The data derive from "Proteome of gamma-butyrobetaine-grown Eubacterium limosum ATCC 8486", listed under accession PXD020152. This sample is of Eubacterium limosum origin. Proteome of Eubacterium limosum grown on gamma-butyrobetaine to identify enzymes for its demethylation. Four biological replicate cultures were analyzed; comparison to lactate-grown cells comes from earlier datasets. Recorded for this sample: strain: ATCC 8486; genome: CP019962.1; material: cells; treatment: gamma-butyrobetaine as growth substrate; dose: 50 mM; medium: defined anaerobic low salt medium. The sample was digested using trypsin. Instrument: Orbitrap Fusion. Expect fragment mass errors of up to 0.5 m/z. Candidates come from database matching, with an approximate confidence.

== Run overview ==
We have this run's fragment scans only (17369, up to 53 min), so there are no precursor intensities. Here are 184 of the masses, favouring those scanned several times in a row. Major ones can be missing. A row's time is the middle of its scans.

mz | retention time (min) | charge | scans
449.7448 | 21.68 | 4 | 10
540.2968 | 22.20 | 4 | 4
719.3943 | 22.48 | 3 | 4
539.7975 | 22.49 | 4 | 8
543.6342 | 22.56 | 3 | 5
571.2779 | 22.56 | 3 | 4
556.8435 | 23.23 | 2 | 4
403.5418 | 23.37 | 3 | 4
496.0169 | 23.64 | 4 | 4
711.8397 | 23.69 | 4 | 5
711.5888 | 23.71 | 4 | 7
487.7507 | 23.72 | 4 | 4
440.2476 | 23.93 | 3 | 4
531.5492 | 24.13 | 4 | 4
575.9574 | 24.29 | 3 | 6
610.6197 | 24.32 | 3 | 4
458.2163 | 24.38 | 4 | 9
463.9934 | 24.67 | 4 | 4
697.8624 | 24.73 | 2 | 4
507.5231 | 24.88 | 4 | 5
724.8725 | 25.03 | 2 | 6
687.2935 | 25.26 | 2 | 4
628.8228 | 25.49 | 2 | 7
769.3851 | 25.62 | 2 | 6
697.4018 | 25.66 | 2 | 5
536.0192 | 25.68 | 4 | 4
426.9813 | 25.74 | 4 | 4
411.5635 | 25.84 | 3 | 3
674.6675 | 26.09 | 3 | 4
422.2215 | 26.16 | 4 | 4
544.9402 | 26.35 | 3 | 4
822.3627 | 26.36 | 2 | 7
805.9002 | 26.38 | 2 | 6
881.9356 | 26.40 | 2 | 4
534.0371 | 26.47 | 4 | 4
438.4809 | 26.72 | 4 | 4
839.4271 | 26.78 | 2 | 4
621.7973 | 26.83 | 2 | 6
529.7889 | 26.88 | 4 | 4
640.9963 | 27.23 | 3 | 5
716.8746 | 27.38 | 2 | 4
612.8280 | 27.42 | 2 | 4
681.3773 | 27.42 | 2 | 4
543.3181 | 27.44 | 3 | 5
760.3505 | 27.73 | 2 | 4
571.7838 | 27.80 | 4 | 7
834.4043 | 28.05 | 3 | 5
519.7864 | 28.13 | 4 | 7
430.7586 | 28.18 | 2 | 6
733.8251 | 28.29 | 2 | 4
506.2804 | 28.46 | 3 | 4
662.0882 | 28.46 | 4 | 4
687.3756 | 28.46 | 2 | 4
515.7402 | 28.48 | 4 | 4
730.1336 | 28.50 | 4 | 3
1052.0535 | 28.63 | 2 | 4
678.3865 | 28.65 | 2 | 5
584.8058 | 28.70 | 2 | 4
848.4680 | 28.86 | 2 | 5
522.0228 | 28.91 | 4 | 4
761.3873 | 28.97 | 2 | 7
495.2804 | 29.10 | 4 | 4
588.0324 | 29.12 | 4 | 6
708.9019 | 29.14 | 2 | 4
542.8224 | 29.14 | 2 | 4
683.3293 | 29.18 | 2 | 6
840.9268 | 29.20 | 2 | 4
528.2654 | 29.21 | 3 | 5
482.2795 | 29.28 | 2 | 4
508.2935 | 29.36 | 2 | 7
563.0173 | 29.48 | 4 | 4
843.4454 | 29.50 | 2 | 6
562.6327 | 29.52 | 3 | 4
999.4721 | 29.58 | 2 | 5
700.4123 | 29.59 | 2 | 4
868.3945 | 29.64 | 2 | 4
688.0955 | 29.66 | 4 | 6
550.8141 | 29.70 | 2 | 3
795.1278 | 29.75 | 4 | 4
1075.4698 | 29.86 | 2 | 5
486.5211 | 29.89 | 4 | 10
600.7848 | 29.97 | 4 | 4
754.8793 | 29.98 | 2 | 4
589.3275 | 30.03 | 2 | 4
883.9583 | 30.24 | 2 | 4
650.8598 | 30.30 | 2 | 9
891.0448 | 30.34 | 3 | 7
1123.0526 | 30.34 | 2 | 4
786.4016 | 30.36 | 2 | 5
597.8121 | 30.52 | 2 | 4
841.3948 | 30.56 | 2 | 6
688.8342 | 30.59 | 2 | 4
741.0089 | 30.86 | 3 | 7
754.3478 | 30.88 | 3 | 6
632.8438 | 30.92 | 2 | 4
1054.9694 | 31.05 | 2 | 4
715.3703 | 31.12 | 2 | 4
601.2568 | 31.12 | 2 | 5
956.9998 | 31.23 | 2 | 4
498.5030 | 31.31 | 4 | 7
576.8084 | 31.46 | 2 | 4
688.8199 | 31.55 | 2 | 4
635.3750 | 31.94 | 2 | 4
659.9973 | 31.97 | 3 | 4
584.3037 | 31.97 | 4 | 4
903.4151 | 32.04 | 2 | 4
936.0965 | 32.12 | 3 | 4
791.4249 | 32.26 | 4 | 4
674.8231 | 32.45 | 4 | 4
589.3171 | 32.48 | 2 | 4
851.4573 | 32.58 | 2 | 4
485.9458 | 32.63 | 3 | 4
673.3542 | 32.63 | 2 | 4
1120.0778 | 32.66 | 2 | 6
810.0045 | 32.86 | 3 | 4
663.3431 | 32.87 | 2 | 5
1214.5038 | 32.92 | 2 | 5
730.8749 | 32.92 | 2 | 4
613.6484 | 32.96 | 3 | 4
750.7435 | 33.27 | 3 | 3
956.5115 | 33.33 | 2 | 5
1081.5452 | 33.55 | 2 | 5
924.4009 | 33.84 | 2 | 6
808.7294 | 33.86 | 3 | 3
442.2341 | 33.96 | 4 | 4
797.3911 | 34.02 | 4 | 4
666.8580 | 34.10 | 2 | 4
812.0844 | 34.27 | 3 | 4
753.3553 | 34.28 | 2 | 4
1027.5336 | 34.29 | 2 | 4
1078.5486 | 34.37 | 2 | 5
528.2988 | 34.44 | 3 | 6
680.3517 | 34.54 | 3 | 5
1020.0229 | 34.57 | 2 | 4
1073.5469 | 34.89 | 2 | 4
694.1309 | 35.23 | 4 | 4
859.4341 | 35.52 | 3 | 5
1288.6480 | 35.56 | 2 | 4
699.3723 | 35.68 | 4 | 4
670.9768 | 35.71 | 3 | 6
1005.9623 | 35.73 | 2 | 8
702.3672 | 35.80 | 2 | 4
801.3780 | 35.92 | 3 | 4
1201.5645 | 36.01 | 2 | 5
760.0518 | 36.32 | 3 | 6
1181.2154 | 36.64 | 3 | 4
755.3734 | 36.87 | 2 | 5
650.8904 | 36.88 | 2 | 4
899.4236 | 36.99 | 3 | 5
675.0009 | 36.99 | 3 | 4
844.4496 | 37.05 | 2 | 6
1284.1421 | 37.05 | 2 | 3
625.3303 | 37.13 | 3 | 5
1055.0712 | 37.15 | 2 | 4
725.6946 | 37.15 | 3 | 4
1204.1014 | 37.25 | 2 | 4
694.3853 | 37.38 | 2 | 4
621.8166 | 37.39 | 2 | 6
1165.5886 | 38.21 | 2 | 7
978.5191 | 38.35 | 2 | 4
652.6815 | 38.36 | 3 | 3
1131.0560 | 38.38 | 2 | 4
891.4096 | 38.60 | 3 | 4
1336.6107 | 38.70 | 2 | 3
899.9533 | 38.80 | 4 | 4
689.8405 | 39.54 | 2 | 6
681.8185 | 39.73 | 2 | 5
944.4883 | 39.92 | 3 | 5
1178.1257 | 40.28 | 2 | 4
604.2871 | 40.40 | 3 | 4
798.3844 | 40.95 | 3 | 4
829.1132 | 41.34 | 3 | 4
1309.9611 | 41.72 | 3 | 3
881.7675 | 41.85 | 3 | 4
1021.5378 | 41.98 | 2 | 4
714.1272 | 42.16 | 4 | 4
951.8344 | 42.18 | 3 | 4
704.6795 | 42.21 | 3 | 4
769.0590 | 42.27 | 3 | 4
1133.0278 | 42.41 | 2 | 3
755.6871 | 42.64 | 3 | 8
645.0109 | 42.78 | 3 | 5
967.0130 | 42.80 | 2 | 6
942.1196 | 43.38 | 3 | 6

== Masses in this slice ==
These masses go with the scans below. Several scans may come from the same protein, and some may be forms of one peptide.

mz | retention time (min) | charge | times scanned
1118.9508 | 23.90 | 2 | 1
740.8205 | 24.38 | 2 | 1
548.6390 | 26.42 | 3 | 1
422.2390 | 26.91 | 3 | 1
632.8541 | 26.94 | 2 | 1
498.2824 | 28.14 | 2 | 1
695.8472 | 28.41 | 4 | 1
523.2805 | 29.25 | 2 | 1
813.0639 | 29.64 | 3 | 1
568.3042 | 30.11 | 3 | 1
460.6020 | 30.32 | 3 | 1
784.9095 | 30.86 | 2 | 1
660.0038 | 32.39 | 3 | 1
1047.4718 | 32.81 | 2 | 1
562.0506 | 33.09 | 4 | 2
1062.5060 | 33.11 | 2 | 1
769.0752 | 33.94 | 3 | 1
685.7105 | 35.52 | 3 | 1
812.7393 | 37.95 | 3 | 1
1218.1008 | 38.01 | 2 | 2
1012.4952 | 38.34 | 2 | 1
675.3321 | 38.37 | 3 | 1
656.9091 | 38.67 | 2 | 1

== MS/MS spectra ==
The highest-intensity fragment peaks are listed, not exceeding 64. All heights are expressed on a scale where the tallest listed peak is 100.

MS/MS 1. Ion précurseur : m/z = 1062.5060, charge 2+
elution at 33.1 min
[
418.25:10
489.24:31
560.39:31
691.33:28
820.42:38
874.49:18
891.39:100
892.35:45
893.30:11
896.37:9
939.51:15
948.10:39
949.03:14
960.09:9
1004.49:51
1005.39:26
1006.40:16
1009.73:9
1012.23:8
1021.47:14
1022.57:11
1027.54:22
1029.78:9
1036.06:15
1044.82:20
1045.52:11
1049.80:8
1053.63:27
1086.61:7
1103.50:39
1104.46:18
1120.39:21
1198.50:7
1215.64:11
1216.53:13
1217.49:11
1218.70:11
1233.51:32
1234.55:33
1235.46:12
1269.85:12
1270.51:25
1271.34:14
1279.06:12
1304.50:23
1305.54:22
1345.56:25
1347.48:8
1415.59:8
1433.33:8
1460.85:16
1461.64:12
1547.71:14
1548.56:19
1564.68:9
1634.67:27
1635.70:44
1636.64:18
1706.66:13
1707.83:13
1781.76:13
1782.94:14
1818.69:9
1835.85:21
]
What each peak is: y3 = 418.25; y4 = 489.24; y5 = 560.39; y6 = 691.33; y7 = 820.42; y8 = 891.39; y9 = 1004.49; y10 = 1103.50; y12 = 1345.56; y14 = 1547.71; y15 = 1634.67; y16 = 1781.76; y17 2+ = 948.10; y18 2+ = 1012.23; b9 = 1021.47; b10 = 1120.39; b11 = 1233.51; b12 = 1304.50; b14 = 1564.68; b15 = 1635.70; b16 = 1706.66; b17 = 1835.85; y10-NH3 = 1086.61; b11-H2O = 1215.64; b11-NH3 = 1216.53; b13-H2O = 1415.59; prec-H2O 2+ = 1053.63; y8 isotope = 892.35; y9 isotope = 1005.39; b9 isotope = 1022.57; y10 isotope = 1104.46; b11-NH3 isotope = 1217.49; b12 isotope = 1305.54; b15 isotope = 1636.64; b16 isotope = 1707.83; y16 isotope = 1782.94
Rank 1: TQIFSSDNQVIAEMAAENR [0.99]

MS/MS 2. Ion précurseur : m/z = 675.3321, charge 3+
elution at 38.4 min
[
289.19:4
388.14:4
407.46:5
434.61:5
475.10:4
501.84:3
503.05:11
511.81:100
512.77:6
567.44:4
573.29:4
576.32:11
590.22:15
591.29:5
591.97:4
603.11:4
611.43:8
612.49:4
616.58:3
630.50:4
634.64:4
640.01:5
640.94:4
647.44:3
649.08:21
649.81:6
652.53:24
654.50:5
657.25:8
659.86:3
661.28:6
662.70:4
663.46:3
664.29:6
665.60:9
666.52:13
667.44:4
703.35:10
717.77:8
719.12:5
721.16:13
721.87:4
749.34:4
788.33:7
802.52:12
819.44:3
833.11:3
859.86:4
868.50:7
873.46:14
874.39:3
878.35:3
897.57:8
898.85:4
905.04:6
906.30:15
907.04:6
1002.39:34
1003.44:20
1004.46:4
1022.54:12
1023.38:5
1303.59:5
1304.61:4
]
What each peak is: y2 = 289.19; y3 = 388.14; y5 = 590.22; y6 = 721.16; y9 = 1022.54; y9 2+ = 511.81; y10 2+ = 576.32; y12 2+ = 661.28; y15 2+ = 833.11; y16 2+ = 906.30; b6 = 703.35; b7 = 802.52; b8 = 873.46; b9 = 1002.39; b9 2+ = 501.84; y5-NH3 = 573.29; y9-H2O 2+ or y9-NH3 2+ = 503.05; b12 2+ or y12-H2O 2+ = 652.53; y5 isotope = 591.29; b8 isotope = 874.39; b9 isotope = 1003.44; y9 isotope = 1023.38
Rank 1: VLFDLDVAEPGFMDSVNR [0.99]

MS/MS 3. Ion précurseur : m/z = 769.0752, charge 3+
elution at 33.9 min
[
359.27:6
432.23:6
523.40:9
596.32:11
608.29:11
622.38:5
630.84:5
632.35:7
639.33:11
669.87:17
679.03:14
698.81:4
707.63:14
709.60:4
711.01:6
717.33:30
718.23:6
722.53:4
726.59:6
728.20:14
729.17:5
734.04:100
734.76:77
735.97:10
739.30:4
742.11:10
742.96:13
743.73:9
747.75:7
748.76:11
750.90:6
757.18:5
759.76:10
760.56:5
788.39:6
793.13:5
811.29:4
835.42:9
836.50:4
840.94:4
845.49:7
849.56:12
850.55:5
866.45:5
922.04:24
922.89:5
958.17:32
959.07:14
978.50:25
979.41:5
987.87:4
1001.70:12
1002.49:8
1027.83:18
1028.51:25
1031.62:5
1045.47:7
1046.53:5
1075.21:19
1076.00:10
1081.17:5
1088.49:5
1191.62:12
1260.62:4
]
What each peak is: y6 = 608.29; y8 = 835.42; y10 = 1045.47; y10 2+ = 523.40; y13 2+ = 709.60; y18 2+ = 958.17; y18 3+ = 639.33; y19 2+ = 1001.70; y20 2+ = 1075.21; y20 3+ = 717.33; b12 = 1260.62; b12 2+ = 630.84; b15 2+ = 793.13; b16 2+ = 849.56; b20 2+ = 1031.62; y10-NH3 = 1028.51; y8 isotope = 836.50; y10 isotope = 1046.53
Rank 1: GVFSPSSIIKDEPINIGGYSPK [0.99]

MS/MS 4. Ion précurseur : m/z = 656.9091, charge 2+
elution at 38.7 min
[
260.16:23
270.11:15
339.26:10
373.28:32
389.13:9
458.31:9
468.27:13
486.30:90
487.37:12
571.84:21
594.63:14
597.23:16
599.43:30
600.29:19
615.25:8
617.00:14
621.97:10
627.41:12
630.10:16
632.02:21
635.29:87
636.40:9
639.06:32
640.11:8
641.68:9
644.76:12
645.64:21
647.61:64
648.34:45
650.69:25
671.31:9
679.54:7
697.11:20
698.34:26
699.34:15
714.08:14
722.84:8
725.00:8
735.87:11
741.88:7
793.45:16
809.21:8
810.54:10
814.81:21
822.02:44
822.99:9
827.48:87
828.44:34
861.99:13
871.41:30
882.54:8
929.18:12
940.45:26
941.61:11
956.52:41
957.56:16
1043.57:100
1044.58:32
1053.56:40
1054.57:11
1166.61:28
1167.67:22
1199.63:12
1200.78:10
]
What each peak is: y2 = 260.16; y3 = 373.28; y4 = 486.30; y5 = 599.43; y6 = 698.34; y7 = 827.48; y8 = 956.52; y9 = 1043.57; y10 2+ = 571.84; y11 = 1199.63; b3 = 270.11; b6 = 615.25; b9 = 940.45; b10 = 1053.56; b11 = 1166.61; b6-H2O = 597.23; y4-H2O or b5-H2O = 468.27; prec-H2O 2+ = 647.61; y4 isotope = 487.37; y6 isotope = 699.34; y7 isotope = 828.44; b9 isotope = 941.61; y8 isotope = 957.56; y9 isotope = 1044.58; b10 isotope = 1054.57; b11 isotope = 1167.67; y11 isotope = 1200.78
Rank 1: LGVSEEVLLLLK [0.99]

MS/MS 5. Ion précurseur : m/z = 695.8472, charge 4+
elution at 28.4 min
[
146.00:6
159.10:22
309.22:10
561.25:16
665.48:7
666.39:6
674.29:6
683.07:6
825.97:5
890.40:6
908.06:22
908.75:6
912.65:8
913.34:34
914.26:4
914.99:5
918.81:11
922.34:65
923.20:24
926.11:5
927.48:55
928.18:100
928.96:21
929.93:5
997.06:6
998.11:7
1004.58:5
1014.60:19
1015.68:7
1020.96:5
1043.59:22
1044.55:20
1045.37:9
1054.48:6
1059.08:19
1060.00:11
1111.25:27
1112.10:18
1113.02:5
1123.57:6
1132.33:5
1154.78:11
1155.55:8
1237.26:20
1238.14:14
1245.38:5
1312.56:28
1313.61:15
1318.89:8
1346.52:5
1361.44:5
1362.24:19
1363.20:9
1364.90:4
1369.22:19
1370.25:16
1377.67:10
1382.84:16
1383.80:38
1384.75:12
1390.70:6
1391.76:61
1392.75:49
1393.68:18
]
What each peak is: no assignments
Rank 1: no peptide assigned

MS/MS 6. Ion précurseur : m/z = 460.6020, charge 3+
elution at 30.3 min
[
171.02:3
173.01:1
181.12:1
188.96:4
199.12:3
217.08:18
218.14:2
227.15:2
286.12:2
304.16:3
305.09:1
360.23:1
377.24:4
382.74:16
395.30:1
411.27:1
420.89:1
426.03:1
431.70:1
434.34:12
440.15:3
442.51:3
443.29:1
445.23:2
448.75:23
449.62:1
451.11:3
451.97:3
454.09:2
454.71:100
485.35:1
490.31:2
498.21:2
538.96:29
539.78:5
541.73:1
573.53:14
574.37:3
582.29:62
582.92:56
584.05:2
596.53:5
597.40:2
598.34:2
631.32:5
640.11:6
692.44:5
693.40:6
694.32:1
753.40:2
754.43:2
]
What each peak is: y7 2+ = 377.24; y9 2+ = 490.31; y10 2+ = 538.96; y11 2+ = 582.29; y12 2+ = 640.11; b2 = 217.08; b3 = 304.16; y11-H2O 2+ = 573.53; y11-H2O 3+ = 382.74; b2-H2O = 199.12; a2 = 188.96; prec-H2O 3+ = 454.71
Rank 1: TDSPLLGVVHLTK [0.99]

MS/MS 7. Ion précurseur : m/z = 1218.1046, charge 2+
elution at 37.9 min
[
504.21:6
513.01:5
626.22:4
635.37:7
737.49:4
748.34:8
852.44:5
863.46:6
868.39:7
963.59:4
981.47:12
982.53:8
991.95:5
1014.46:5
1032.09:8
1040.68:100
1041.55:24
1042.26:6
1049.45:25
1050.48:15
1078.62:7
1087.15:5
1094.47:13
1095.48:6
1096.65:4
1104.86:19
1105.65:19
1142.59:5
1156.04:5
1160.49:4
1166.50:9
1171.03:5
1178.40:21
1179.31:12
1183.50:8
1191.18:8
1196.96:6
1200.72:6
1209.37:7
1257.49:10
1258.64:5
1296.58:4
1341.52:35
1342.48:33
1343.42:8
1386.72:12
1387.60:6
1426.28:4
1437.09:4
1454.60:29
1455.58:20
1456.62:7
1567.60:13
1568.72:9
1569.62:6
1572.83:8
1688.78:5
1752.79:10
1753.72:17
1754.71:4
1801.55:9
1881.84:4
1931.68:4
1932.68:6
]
What each peak is: y4 = 504.21; y5 = 635.37; y6 = 748.34; y7 = 863.46; y9 = 1049.45; y10 = 1178.40; y11 = 1341.52; y12 = 1454.60; y13 = 1567.60; y15 = 1752.79; y16 = 1881.84; y17 2+ = 991.95; y18 2+ = 1040.68; y19 2+ = 1104.86; b8 = 868.39; b9 = 981.47; b10 = 1094.47; b11 = 1257.49; b12 = 1386.72; b14 = 1572.83; y10-H2O = 1160.49; b9 isotope = 982.53; y9 isotope = 1050.48; b10 isotope = 1095.48; y10 isotope = 1179.31; b11 isotope = 1258.64; y11 isotope = 1342.48; b12 isotope = 1387.60; y12 isotope = 1455.58; y13 isotope = 1568.72
Rank 1: LIEPTEGQIIYEGEDIMTLDR [0.99]

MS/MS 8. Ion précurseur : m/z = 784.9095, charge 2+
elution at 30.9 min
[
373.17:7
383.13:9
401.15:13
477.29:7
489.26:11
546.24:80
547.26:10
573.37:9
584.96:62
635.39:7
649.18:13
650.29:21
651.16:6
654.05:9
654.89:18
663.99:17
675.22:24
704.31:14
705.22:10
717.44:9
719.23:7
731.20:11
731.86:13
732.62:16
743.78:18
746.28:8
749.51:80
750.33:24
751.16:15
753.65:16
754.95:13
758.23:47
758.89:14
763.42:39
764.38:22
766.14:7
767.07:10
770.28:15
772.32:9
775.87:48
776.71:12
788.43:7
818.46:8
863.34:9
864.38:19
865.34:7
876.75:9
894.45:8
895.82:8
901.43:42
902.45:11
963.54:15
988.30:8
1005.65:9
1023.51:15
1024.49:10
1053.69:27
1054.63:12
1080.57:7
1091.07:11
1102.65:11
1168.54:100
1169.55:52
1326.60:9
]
What each peak is: y4 = 489.26; y5 = 546.24; y6 = 675.22; y7 = 788.43; y8 = 901.43; y11 = 1168.54; y11 2+ = 584.96; y12 2+ = 635.39; y13 = 1326.60; y13 2+ = 663.99; b4 = 401.15; b9 = 894.45; b10 = 1023.51; b11 = 1080.57; y7-H2O = 770.28; y14-H2O 2+ = 719.23; b4-H2O = 383.13; b7-H2O = 650.29; b8-H2O = 763.42; a4 = 373.17; prec-H2O 2+ = 775.87; y5 isotope = 547.26; b7-H2O isotope = 651.16; b8-H2O isotope = 764.38; y8 isotope = 902.45; b10 isotope = 1024.49; y11 isotope = 1169.55
Rank 1: LEGTPGLILEGPC[Carbamidomethyl]GR [0.99]

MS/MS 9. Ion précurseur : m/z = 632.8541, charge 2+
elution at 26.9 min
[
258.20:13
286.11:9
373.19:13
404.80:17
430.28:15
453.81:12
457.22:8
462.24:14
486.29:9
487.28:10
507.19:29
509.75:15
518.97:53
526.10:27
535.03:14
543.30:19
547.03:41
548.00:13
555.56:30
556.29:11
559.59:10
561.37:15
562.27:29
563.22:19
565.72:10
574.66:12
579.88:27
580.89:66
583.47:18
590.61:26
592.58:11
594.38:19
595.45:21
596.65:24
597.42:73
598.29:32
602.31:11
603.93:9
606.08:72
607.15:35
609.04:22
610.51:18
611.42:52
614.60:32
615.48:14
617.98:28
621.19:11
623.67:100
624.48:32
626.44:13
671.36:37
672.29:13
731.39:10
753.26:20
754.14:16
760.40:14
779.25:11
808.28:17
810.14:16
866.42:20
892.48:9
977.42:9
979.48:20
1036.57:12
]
What each peak is: y4 = 430.28; y5 = 543.30; y6 = 614.60; y7 = 671.36; y8 = 808.28; y8 2+ = 404.80; y9 2+ = 462.24; y10 = 1036.57; y10 2+ = 518.97; y11 2+ = 583.47; b4 = 457.22; b5 = 594.38; b10 = 977.42; prec-H2O 2+ = 623.67; y6 isotope = 615.48; y7 isotope = 672.29
Rank 1: VELDHGAIAALR [0.99]

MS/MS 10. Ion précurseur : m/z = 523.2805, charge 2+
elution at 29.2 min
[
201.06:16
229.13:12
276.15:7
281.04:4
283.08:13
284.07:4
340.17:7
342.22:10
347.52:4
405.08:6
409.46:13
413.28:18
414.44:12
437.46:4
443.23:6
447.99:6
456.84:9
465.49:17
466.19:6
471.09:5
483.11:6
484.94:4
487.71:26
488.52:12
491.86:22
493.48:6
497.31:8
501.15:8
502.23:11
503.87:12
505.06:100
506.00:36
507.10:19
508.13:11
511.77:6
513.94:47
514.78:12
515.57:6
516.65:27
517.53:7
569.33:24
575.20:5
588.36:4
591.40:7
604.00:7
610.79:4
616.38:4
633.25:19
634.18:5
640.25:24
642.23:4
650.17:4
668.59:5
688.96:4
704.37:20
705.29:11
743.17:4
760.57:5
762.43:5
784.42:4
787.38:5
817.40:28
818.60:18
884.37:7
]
What each peak is: y2 = 276.15; y3 = 405.08; y5 = 633.25; y6 = 704.37; y7 = 817.40; y7 2+ = 409.46; b2 = 229.13; b3 = 342.22; b4 = 413.28; y4-H2O = 502.23; y5-NH3 = 616.38; a2 = 201.06; prec-H2O 2+ = 513.94; y5 isotope = 634.18; y6 isotope = 705.29; y7 isotope = 818.60
Rank 1: DILALDETR [0.99]

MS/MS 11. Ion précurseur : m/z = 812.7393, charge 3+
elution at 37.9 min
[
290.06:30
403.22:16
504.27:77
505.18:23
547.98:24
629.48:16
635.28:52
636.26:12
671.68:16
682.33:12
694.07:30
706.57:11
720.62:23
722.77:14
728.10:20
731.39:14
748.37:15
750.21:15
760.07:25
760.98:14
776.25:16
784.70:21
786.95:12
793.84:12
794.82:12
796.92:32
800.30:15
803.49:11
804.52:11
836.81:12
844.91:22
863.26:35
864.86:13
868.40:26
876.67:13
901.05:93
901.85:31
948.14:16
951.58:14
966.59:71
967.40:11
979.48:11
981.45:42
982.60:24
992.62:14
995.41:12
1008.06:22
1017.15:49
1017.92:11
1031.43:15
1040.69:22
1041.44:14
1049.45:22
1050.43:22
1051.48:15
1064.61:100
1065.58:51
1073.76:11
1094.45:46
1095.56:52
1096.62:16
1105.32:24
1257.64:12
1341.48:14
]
What each peak is: y2 = 290.06; y3 = 403.22; y4 = 504.27; y5 = 635.28; y6 = 748.37; y7 = 863.26; y9 = 1049.45; y11 = 1341.48; y12 2+ = 728.10; y18 2+ = 1040.69; b8 = 868.40; b9 = 981.45; b10 = 1094.45; b10 2+ = 547.98; b11 = 1257.64; b11 2+ = 629.48; b12 2+ = 694.07; b13 2+ = 722.77; b14 2+ = 786.95; b16 2+ = 901.05; b17 2+ = 966.59; b18 2+ = 1017.15; b19 2+ = 1073.76; b18-H2O 2+ = 1008.06; b19-H2O 2+ = 1064.61; y9-H2O or y18-H2O 2+ = 1031.43; y4 isotope = 505.18; y5 isotope = 636.26; b9 isotope = 982.60
Rank 1: LIEPTEGQIIYEGEDIMTLDR isolated at M+1 [0.99]

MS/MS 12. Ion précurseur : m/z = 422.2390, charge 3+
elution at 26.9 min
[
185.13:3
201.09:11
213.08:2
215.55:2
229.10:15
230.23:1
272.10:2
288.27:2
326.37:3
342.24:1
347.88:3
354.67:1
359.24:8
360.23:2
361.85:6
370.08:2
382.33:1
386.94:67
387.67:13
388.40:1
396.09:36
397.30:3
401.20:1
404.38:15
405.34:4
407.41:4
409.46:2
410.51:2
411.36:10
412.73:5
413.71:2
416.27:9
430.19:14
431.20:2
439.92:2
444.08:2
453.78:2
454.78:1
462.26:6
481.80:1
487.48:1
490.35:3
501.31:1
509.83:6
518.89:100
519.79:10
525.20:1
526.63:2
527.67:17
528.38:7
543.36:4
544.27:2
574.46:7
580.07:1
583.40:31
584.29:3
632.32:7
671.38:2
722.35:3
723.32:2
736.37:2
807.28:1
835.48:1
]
The same neutral mass as scan 9, in a different charge state and at about the same time. The peaks in common include that scan's y4, y5, y7, y9 2+, y10 2+ and y11 2+.
What each peak is: y3 = 359.24; y4 = 430.19; y5 = 543.36; y7 = 671.38; y9 2+ = 462.26; y10 2+ = 518.89; y11 2+ = 583.40; b2 = 229.10; b6 2+ = 326.37; b7 = 722.35; b7 2+ = 361.85; a2 = 201.09; prec-H2O 3+ = 416.27; y3 isotope = 360.23; y4 isotope = 431.20; y5 isotope = 544.27; b7 isotope = 723.32
Rank 1: VELDHGAIAALR [0.99]

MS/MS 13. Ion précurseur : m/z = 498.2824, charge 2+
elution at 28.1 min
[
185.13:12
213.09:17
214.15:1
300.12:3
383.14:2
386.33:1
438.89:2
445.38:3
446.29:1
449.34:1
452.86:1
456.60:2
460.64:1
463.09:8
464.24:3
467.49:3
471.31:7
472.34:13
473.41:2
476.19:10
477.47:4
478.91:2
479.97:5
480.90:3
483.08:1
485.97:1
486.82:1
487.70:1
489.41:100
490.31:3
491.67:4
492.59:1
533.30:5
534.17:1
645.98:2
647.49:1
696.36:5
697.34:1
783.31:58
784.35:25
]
What each peak is: y5 = 533.30; y6 = 696.36; y7 = 783.31; b2 = 213.09; b3 = 300.12; b4 = 463.09; a2 = 185.13; prec-H2O 2+ = 489.41; b4 isotope = 464.24; y5 isotope = 534.17; y6 isotope = 697.34; y7 isotope = 784.35
Rank 1: VLSYFPAAK [0.99]

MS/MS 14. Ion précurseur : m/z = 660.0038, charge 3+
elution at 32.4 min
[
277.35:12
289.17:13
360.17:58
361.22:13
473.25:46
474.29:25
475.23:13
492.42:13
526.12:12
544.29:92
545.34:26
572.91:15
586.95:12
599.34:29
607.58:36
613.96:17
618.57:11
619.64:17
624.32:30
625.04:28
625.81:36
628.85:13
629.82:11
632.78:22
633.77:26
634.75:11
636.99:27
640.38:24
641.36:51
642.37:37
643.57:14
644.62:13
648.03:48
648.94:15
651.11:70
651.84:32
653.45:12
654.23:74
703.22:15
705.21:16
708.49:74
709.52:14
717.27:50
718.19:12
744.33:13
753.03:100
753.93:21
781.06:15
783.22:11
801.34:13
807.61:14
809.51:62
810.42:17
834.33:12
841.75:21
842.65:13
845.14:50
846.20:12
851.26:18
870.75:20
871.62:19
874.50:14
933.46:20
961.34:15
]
What each peak is: y2 = 289.17; y3 = 360.17; y4 = 473.25; y5 = 544.29; y12 2+ = 636.99; y16 2+ = 851.26; b6 = 705.21; b7 = 834.33; b8 = 933.46; b13 2+ = 717.27; b14 2+ = 753.03; b15 2+ = 809.51; b16 2+ = 845.14; y6-NH3 = 640.38; b12-H2O 2+ = 651.84; b13-H2O 2+ = 708.49; y3 isotope = 361.22; y5 isotope = 545.34
Rank 1: IYAEDIEVGNDTLALANR isolated at M+1 [0.90]

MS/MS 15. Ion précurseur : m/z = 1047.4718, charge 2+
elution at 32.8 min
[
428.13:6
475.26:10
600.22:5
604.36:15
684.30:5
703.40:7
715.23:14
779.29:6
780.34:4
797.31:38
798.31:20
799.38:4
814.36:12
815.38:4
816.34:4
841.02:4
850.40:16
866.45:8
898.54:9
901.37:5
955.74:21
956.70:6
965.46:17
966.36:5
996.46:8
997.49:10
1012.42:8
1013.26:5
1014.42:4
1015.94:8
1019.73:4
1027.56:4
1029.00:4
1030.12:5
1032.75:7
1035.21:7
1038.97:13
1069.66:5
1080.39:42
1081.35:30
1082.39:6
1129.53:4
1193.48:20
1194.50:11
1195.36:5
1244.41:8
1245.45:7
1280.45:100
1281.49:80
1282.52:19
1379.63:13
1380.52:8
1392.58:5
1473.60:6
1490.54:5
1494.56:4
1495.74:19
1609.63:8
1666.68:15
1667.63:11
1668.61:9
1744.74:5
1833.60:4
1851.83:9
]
What each peak is: y4 = 475.26; y5 = 604.36; y6 = 703.40; y7 = 850.40; y8 = 965.46; y9 = 1080.39; y10 = 1193.48; y11 = 1280.45; y12 = 1379.63; y13 = 1494.56; y14 = 1609.63; y15 = 1666.68; y16 2+ = 898.54; y17 2+ = 955.74; b4 = 428.13; b6 = 600.22; b7 = 715.23; b8 = 814.36; b9 = 901.37; b10 = 1014.42; b11 = 1129.53; b12 = 1244.41; b14 = 1490.54; b8-NH3 = 797.31; b10-H2O = 996.46; b10-NH3 = 997.49; b14-NH3 = 1473.60; b8-NH3 isotope = 798.31; b8 isotope = 815.38; y8 isotope = 966.36; y9 isotope = 1081.35; y10 isotope = 1194.50; b12 isotope = 1245.45; y11 isotope = 1281.49; y12 isotope = 1380.52; y15 isotope = 1667.63
Rank 1: LANEGDDVSIDDFVEC[Carbamidomethyl]APK [0.99]

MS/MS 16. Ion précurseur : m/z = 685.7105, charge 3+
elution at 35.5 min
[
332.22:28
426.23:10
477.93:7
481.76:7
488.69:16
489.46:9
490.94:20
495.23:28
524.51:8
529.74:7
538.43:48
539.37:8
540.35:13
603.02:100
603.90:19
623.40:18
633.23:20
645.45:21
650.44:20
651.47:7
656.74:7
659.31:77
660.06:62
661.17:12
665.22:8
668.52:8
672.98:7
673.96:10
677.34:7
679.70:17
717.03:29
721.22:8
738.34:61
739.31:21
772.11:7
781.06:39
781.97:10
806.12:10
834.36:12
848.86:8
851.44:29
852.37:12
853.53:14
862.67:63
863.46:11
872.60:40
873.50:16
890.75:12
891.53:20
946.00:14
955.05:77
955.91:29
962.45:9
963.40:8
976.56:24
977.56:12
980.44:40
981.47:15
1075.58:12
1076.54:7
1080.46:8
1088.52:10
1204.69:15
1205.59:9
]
What each peak is: y3 = 332.22; y4 = 495.23; y5 = 623.40; y6 = 738.34; y7 = 851.44; y7 2+ = 426.23; y8 = 980.44; y8 2+ = 490.94; y9 2+ = 540.35; b9 = 976.56; b9 2+ = 488.69; b10 = 1075.58; b10 2+ = 538.43; b11 = 1204.69; b11 2+ = 603.02; b12 2+ = 659.31; b13 2+ = 717.03; b14 2+ = 781.06; b15 2+ = 862.67; b17 2+ = 955.05; y6-NH3 = 721.22; y7-NH3 = 834.36; b12-H2O 2+ = 650.44; b14-H2O 2+ = 772.11; b15-H2O 2+ = 853.53; b17-H2O 2+ = 946.00; y8-H2O or y17-H2O 2+ = 962.45; prec-H2O 3+ = 679.70; y6 isotope = 739.31; y7 isotope = 852.37; b9 isotope = 977.56; y8 isotope = 981.47; b10 isotope = 1076.54; b11 isotope = 1205.59
Rank 1: LLGHIVTEIVEIDQYGQK [0.99]

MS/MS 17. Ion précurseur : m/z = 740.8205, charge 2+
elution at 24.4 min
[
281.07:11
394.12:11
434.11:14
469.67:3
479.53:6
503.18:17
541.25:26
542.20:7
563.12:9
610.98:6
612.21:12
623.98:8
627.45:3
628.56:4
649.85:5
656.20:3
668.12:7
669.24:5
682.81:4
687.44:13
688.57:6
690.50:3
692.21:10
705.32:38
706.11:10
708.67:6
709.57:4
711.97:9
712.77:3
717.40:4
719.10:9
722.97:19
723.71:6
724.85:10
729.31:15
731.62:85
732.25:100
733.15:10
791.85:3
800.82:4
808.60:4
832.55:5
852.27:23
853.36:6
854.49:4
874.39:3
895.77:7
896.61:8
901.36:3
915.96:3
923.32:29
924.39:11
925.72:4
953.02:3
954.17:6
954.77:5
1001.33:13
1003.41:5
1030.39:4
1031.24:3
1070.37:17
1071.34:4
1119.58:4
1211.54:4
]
What each peak is: y3 = 434.11; y4 = 563.12; y5 = 692.21; y6 = 852.27; y7 = 923.32; y8 = 1070.37; b4-NH3 = 394.12; b5-NH3 = 541.25; b6-NH3 = 612.21; b8-NH3 = 901.36; b9-NH3 = 1030.39; prec-H2O 2+ = 731.62; b5-NH3 isotope = 542.20; y6 isotope = 853.36; y7 isotope = 924.39; b9-NH3 isotope = 1031.24; y8 isotope = 1071.34
Rank 1: QPGQFAC[Carbamidomethyl]EEC[Carbamidomethyl]VR [0.99]

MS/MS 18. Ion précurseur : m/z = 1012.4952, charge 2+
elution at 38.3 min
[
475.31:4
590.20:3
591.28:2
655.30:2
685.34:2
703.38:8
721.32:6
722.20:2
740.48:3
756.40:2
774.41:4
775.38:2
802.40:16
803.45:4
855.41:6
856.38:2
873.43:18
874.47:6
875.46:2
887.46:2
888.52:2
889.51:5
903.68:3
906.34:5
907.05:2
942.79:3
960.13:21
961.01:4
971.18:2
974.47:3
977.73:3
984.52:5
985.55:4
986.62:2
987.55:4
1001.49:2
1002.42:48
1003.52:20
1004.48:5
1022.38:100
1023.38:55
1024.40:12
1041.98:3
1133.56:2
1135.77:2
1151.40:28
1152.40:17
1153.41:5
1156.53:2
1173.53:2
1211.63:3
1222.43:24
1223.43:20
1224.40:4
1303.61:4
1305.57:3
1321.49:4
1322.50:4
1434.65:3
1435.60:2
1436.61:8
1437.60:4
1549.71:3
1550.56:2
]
Same neutral mass as scan 2, in a different charge state and at about the same time. Shared peaks include that scan's b6, b7, b8, b9, y5, y6, y9 and y16 2+.
What each peak is: y5 = 590.20; y6 = 721.32; y9 = 1022.38; y10 = 1151.40; y11 = 1222.43; y12 = 1321.49; y13 = 1436.61; y16 2+ = 906.34; b6 = 703.38; b7 = 802.40; b8 = 873.43; b9 = 1002.42; b11 = 1156.53; b13 = 1434.65; b6-H2O = 685.34; b8-H2O = 855.41; b9-H2O = 984.52; a7 = 774.41; a9 = 974.47; y6 isotope = 722.20; b7 isotope = 803.45; b8 isotope = 874.47; b9-H2O isotope = 985.55; y9 isotope = 1023.38; y10 isotope = 1152.40; y11 isotope = 1223.43; y12 isotope = 1322.50; b13 isotope = 1435.60; y13 isotope = 1437.60
Rank 1: VLFDLDVAEPGFMDSVNR [0.99]

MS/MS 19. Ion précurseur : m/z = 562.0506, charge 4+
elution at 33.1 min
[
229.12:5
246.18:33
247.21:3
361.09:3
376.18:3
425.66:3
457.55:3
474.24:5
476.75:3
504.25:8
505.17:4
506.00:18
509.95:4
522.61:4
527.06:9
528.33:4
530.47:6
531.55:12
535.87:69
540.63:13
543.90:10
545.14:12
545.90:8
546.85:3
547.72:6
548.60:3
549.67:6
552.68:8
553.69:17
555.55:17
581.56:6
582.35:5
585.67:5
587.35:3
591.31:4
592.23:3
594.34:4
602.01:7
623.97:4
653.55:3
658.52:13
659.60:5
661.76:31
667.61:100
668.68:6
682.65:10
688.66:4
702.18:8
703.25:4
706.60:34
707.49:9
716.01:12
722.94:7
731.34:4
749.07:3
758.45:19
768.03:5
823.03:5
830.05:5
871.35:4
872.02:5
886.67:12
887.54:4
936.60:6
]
What each peak is: y2 = 246.18; y3 = 361.09; y4 = 474.24; y5 = 587.35; y9 2+ = 545.14; y10 2+ = 602.01; y11 2+ = 658.52; y12 2+ = 722.94; y13 2+ = 758.45; y13 3+ = 506.00; y14 2+ = 823.03; y18 3+ = 706.60; b4 = 504.25; b12 2+ = 716.01; b14 2+ = 830.05; b14 3+ = 553.69; b15 2+ = 886.67; b17 3+ = 667.61
Rank 1: KPMFPEAELLHHIDIIDAR [0.99]

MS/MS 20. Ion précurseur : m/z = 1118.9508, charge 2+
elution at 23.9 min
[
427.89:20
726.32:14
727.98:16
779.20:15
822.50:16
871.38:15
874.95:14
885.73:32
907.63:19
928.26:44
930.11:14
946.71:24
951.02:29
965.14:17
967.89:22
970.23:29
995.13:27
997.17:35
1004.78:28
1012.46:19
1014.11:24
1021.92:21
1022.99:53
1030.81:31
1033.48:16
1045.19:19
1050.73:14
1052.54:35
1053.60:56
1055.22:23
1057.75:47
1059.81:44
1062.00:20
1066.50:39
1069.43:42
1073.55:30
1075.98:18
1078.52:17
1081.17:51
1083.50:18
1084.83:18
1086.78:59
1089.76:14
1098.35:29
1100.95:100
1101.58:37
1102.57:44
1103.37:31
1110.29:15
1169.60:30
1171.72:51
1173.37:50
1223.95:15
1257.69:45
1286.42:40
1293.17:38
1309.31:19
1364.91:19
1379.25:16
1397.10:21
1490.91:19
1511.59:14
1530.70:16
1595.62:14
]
What each peak is: y6 = 726.32; y8 = 928.26; y11 = 1171.72; y12 = 1286.42; y14 = 1530.70; b7 = 822.50; b9 = 1066.50; b14 = 1511.59; prec-H2O 2+ = 1110.29
Rank 1: ITEM[Oxidation]ESDEN[Deamidated]GSVSDYTEEGK [0.80]

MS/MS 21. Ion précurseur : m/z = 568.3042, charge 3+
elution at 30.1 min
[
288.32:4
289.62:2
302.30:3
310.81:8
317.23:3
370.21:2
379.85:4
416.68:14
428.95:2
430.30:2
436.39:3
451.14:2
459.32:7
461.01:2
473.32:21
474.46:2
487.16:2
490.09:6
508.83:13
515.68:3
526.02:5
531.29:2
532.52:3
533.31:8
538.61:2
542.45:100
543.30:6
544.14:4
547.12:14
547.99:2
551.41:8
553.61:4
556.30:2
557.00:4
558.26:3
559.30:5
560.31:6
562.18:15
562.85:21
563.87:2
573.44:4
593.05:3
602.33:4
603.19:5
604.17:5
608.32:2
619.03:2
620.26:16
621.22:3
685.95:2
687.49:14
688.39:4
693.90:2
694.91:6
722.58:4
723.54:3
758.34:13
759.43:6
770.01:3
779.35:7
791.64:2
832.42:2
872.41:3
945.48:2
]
What each peak is: y3 = 317.23; y4 = 430.30; y5 = 558.26; y6 = 687.49; y7 = 758.34; y10 2+ = 542.45; b5 = 620.26; b5 2+ = 310.81; b7 = 832.42; b7 2+ = 416.68; b8 = 945.48; b8 2+ = 473.32; b9 2+ = 508.83; y10-H2O 2+ = 533.31; prec-H2O 3+ = 562.18; b5 isotope = 621.22; y6 isotope = 688.39; y7 isotope = 759.43
Rank 1: HIHMTPDIAEQLGLK [0.99]

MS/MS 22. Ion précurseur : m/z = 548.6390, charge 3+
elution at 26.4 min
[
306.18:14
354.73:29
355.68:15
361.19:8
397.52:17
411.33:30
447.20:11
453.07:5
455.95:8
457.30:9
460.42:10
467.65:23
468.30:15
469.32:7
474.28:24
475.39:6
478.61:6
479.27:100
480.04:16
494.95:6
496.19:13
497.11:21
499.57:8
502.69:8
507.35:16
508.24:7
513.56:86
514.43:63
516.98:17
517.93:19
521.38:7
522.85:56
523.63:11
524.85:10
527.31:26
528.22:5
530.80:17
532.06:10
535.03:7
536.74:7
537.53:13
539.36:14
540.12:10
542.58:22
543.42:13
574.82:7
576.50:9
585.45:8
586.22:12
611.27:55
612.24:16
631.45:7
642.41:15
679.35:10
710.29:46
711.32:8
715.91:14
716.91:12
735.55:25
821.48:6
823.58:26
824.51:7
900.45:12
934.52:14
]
What each peak is: y3 = 361.19; y4 = 474.28; y6 = 710.29; y7 = 823.58; y13 2+ = 715.91; b5 = 497.11; b7 2+ = 354.73; b8 = 821.48; b8 2+ = 411.33; b9 = 934.52; b9 2+ = 467.65; b12 2+ = 642.41; b14 2+ = 735.55; b5-H2O = 479.27; b6 2+ or y5 2+ = 306.18; y5 or b6 = 611.27; y4 isotope = 475.39; y6 isotope = 711.32; y7 isotope = 824.51
Rank 1: GRPADNPLIVHIADR [0.99]

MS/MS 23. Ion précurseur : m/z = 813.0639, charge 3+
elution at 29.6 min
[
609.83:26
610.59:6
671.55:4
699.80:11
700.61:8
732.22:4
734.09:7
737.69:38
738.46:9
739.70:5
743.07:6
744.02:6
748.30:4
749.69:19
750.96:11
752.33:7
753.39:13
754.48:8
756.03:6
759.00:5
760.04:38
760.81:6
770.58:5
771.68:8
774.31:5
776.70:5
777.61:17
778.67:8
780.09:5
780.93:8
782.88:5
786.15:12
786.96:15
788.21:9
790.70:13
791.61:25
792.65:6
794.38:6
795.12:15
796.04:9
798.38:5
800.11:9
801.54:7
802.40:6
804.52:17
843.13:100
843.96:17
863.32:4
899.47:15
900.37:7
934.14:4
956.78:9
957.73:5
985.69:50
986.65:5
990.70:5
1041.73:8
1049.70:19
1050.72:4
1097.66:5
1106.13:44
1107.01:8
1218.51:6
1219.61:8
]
What each peak is: y10 = 1218.51; y14 2+ = 794.38; y15 2+ = 843.13; y16 2+ = 899.47; y17 2+ = 956.78; y18 2+ = 985.69; y19 2+ = 1049.70; y20 2+ = 1106.13; y20 3+ = 737.69; b7 = 753.39; b12 = 1219.61; y13 2+ or b15 2+ = 750.96
Rank 1: IILQGDLPSPANPPSGC[Carbamidomethyl]C[Carbamidomethyl]FHTR [0.90]

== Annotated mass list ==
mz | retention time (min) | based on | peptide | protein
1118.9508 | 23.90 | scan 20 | ITEM[Oxidation]ESDEN[Deamidated]GSVSDYTEEGK (uncertain) | HD domain-containing protein (A0ABT5UTZ4), if the peptide is right
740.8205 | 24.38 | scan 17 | QPGQFAC[Carbamidomethyl]EEC[Carbamidomethyl]VR | Phosphate propanoyltransferase (A0ABT5USW4)
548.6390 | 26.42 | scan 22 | GRPADNPLIVHIADR | Threonylcarbamoyl-AMP synthase (A0AAC9QSV1)
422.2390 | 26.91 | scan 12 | VELDHGAIAALR | Phosphate propanoyltransferase (A0ABT5USW4)
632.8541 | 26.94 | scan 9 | VELDHGAIAALR | Phosphate propanoyltransferase (A0ABT5USW4)
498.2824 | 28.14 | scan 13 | VLSYFPAAK | HD domain-containing protein (A0ABT5UTZ4)
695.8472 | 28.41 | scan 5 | unknown | -
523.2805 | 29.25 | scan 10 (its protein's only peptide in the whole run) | DILALDETR | 2-oxoacid:acceptor oxidoreductase (A0AAC9QU17) (rests on one peptide)
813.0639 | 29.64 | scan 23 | IILQGDLPSPANPPSGC[Carbamidomethyl]C[Carbamidomethyl]FHTR | ABC transporter ATP-binding protein (A0A1H0VS15)
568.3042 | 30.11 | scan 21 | HIHMTPDIAEQLGLK | Phosphate propanoyltransferase (A0ABT5USW4)
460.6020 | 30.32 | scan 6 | TDSPLLGVVHLTK | Threonylcarbamoyl-AMP synthase (A0AAC9QSV1)
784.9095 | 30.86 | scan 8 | LEGTPGLILEGPC[Carbamidomethyl]GR | Phosphate propanoyltransferase (A0ABT5USW4)
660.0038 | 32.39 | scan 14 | IYAEDIEVGNDTLALANR isolated at M+1 | Threonylcarbamoyl-AMP synthase (A0AAC9QSV1)
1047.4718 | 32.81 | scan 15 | LANEGDDVSIDDFVEC[Carbamidomethyl]APK | HD domain-containing protein (A0ABT5UTZ4)
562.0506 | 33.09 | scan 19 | KPMFPEAELLHHIDIIDAR | HD domain-containing protein (A0ABT5UTZ4)
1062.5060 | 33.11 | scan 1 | TQIFSSDNQVIAEMAAENR | Penicillin-binding protein 1A (A0ABT5UKU9)
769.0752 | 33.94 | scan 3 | GVFSPSSIIKDEPINIGGYSPK | Penicillin-binding protein 1A (A0ABT5UKU9)
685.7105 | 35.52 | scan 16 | LLGHIVTEIVEIDQYGQK | HD domain-containing protein (A0ABT5UTZ4)
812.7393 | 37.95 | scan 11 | LIEPTEGQIIYEGEDIMTLDR isolated at M+1 | ABC transporter ATP-binding protein (A0A1H0VS15)
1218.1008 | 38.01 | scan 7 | LIEPTEGQIIYEGEDIMTLDR | ABC transporter ATP-binding protein (A0A1H0VS15)
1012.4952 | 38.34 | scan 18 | VLFDLDVAEPGFMDSVNR | Penicillin-binding protein 1A (A0ABT5UKU9)
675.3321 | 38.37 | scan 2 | VLFDLDVAEPGFMDSVNR | Penicillin-binding protein 1A (A0ABT5UKU9)
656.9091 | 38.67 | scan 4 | LGVSEEVLLLLK | HD domain-containing protein (A0ABT5UTZ4)

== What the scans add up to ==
- Scans 1, 2, 3 and 18: 3 peptides of Penicillin-binding protein 1A (PTZ04_04580, A0ABT5UKU9). These scans cover residues 69-87, 150-167 and 418-439 of its 723 residues.
- Scans 4, 13, 15, 16 and 19: 5 peptides of HD domain-containing protein (PTZ04_19400, A0ABT5UTZ4). These scans cover residues 88-106, 141-149, 217-246 and 263-281 of its 314 residues. Scan 20 may belong here too.
- Scans 6, 14 and 22: 3 peptides of Threonylcarbamoyl-AMP synthase (B2M23_05940, A0AAC9QSV1). These scans cover residues 8-20, 59-73 and 318-335 of its 345 residues.
- Scans 7, 11 and 23: 2 peptides of ABC transporter ATP-binding protein (B2M23_13695, A0A1H0VS15). These scans cover residues 69-89 and 274-295 of its 326 residues.
- Scans 8, 9, 12, 17 and 21: 4 peptides of Phosphate propanoyltransferase (PTZ04_17065, A0ABT5USW4). These scans cover residues 64-75 and 120-161 of its 219 residues.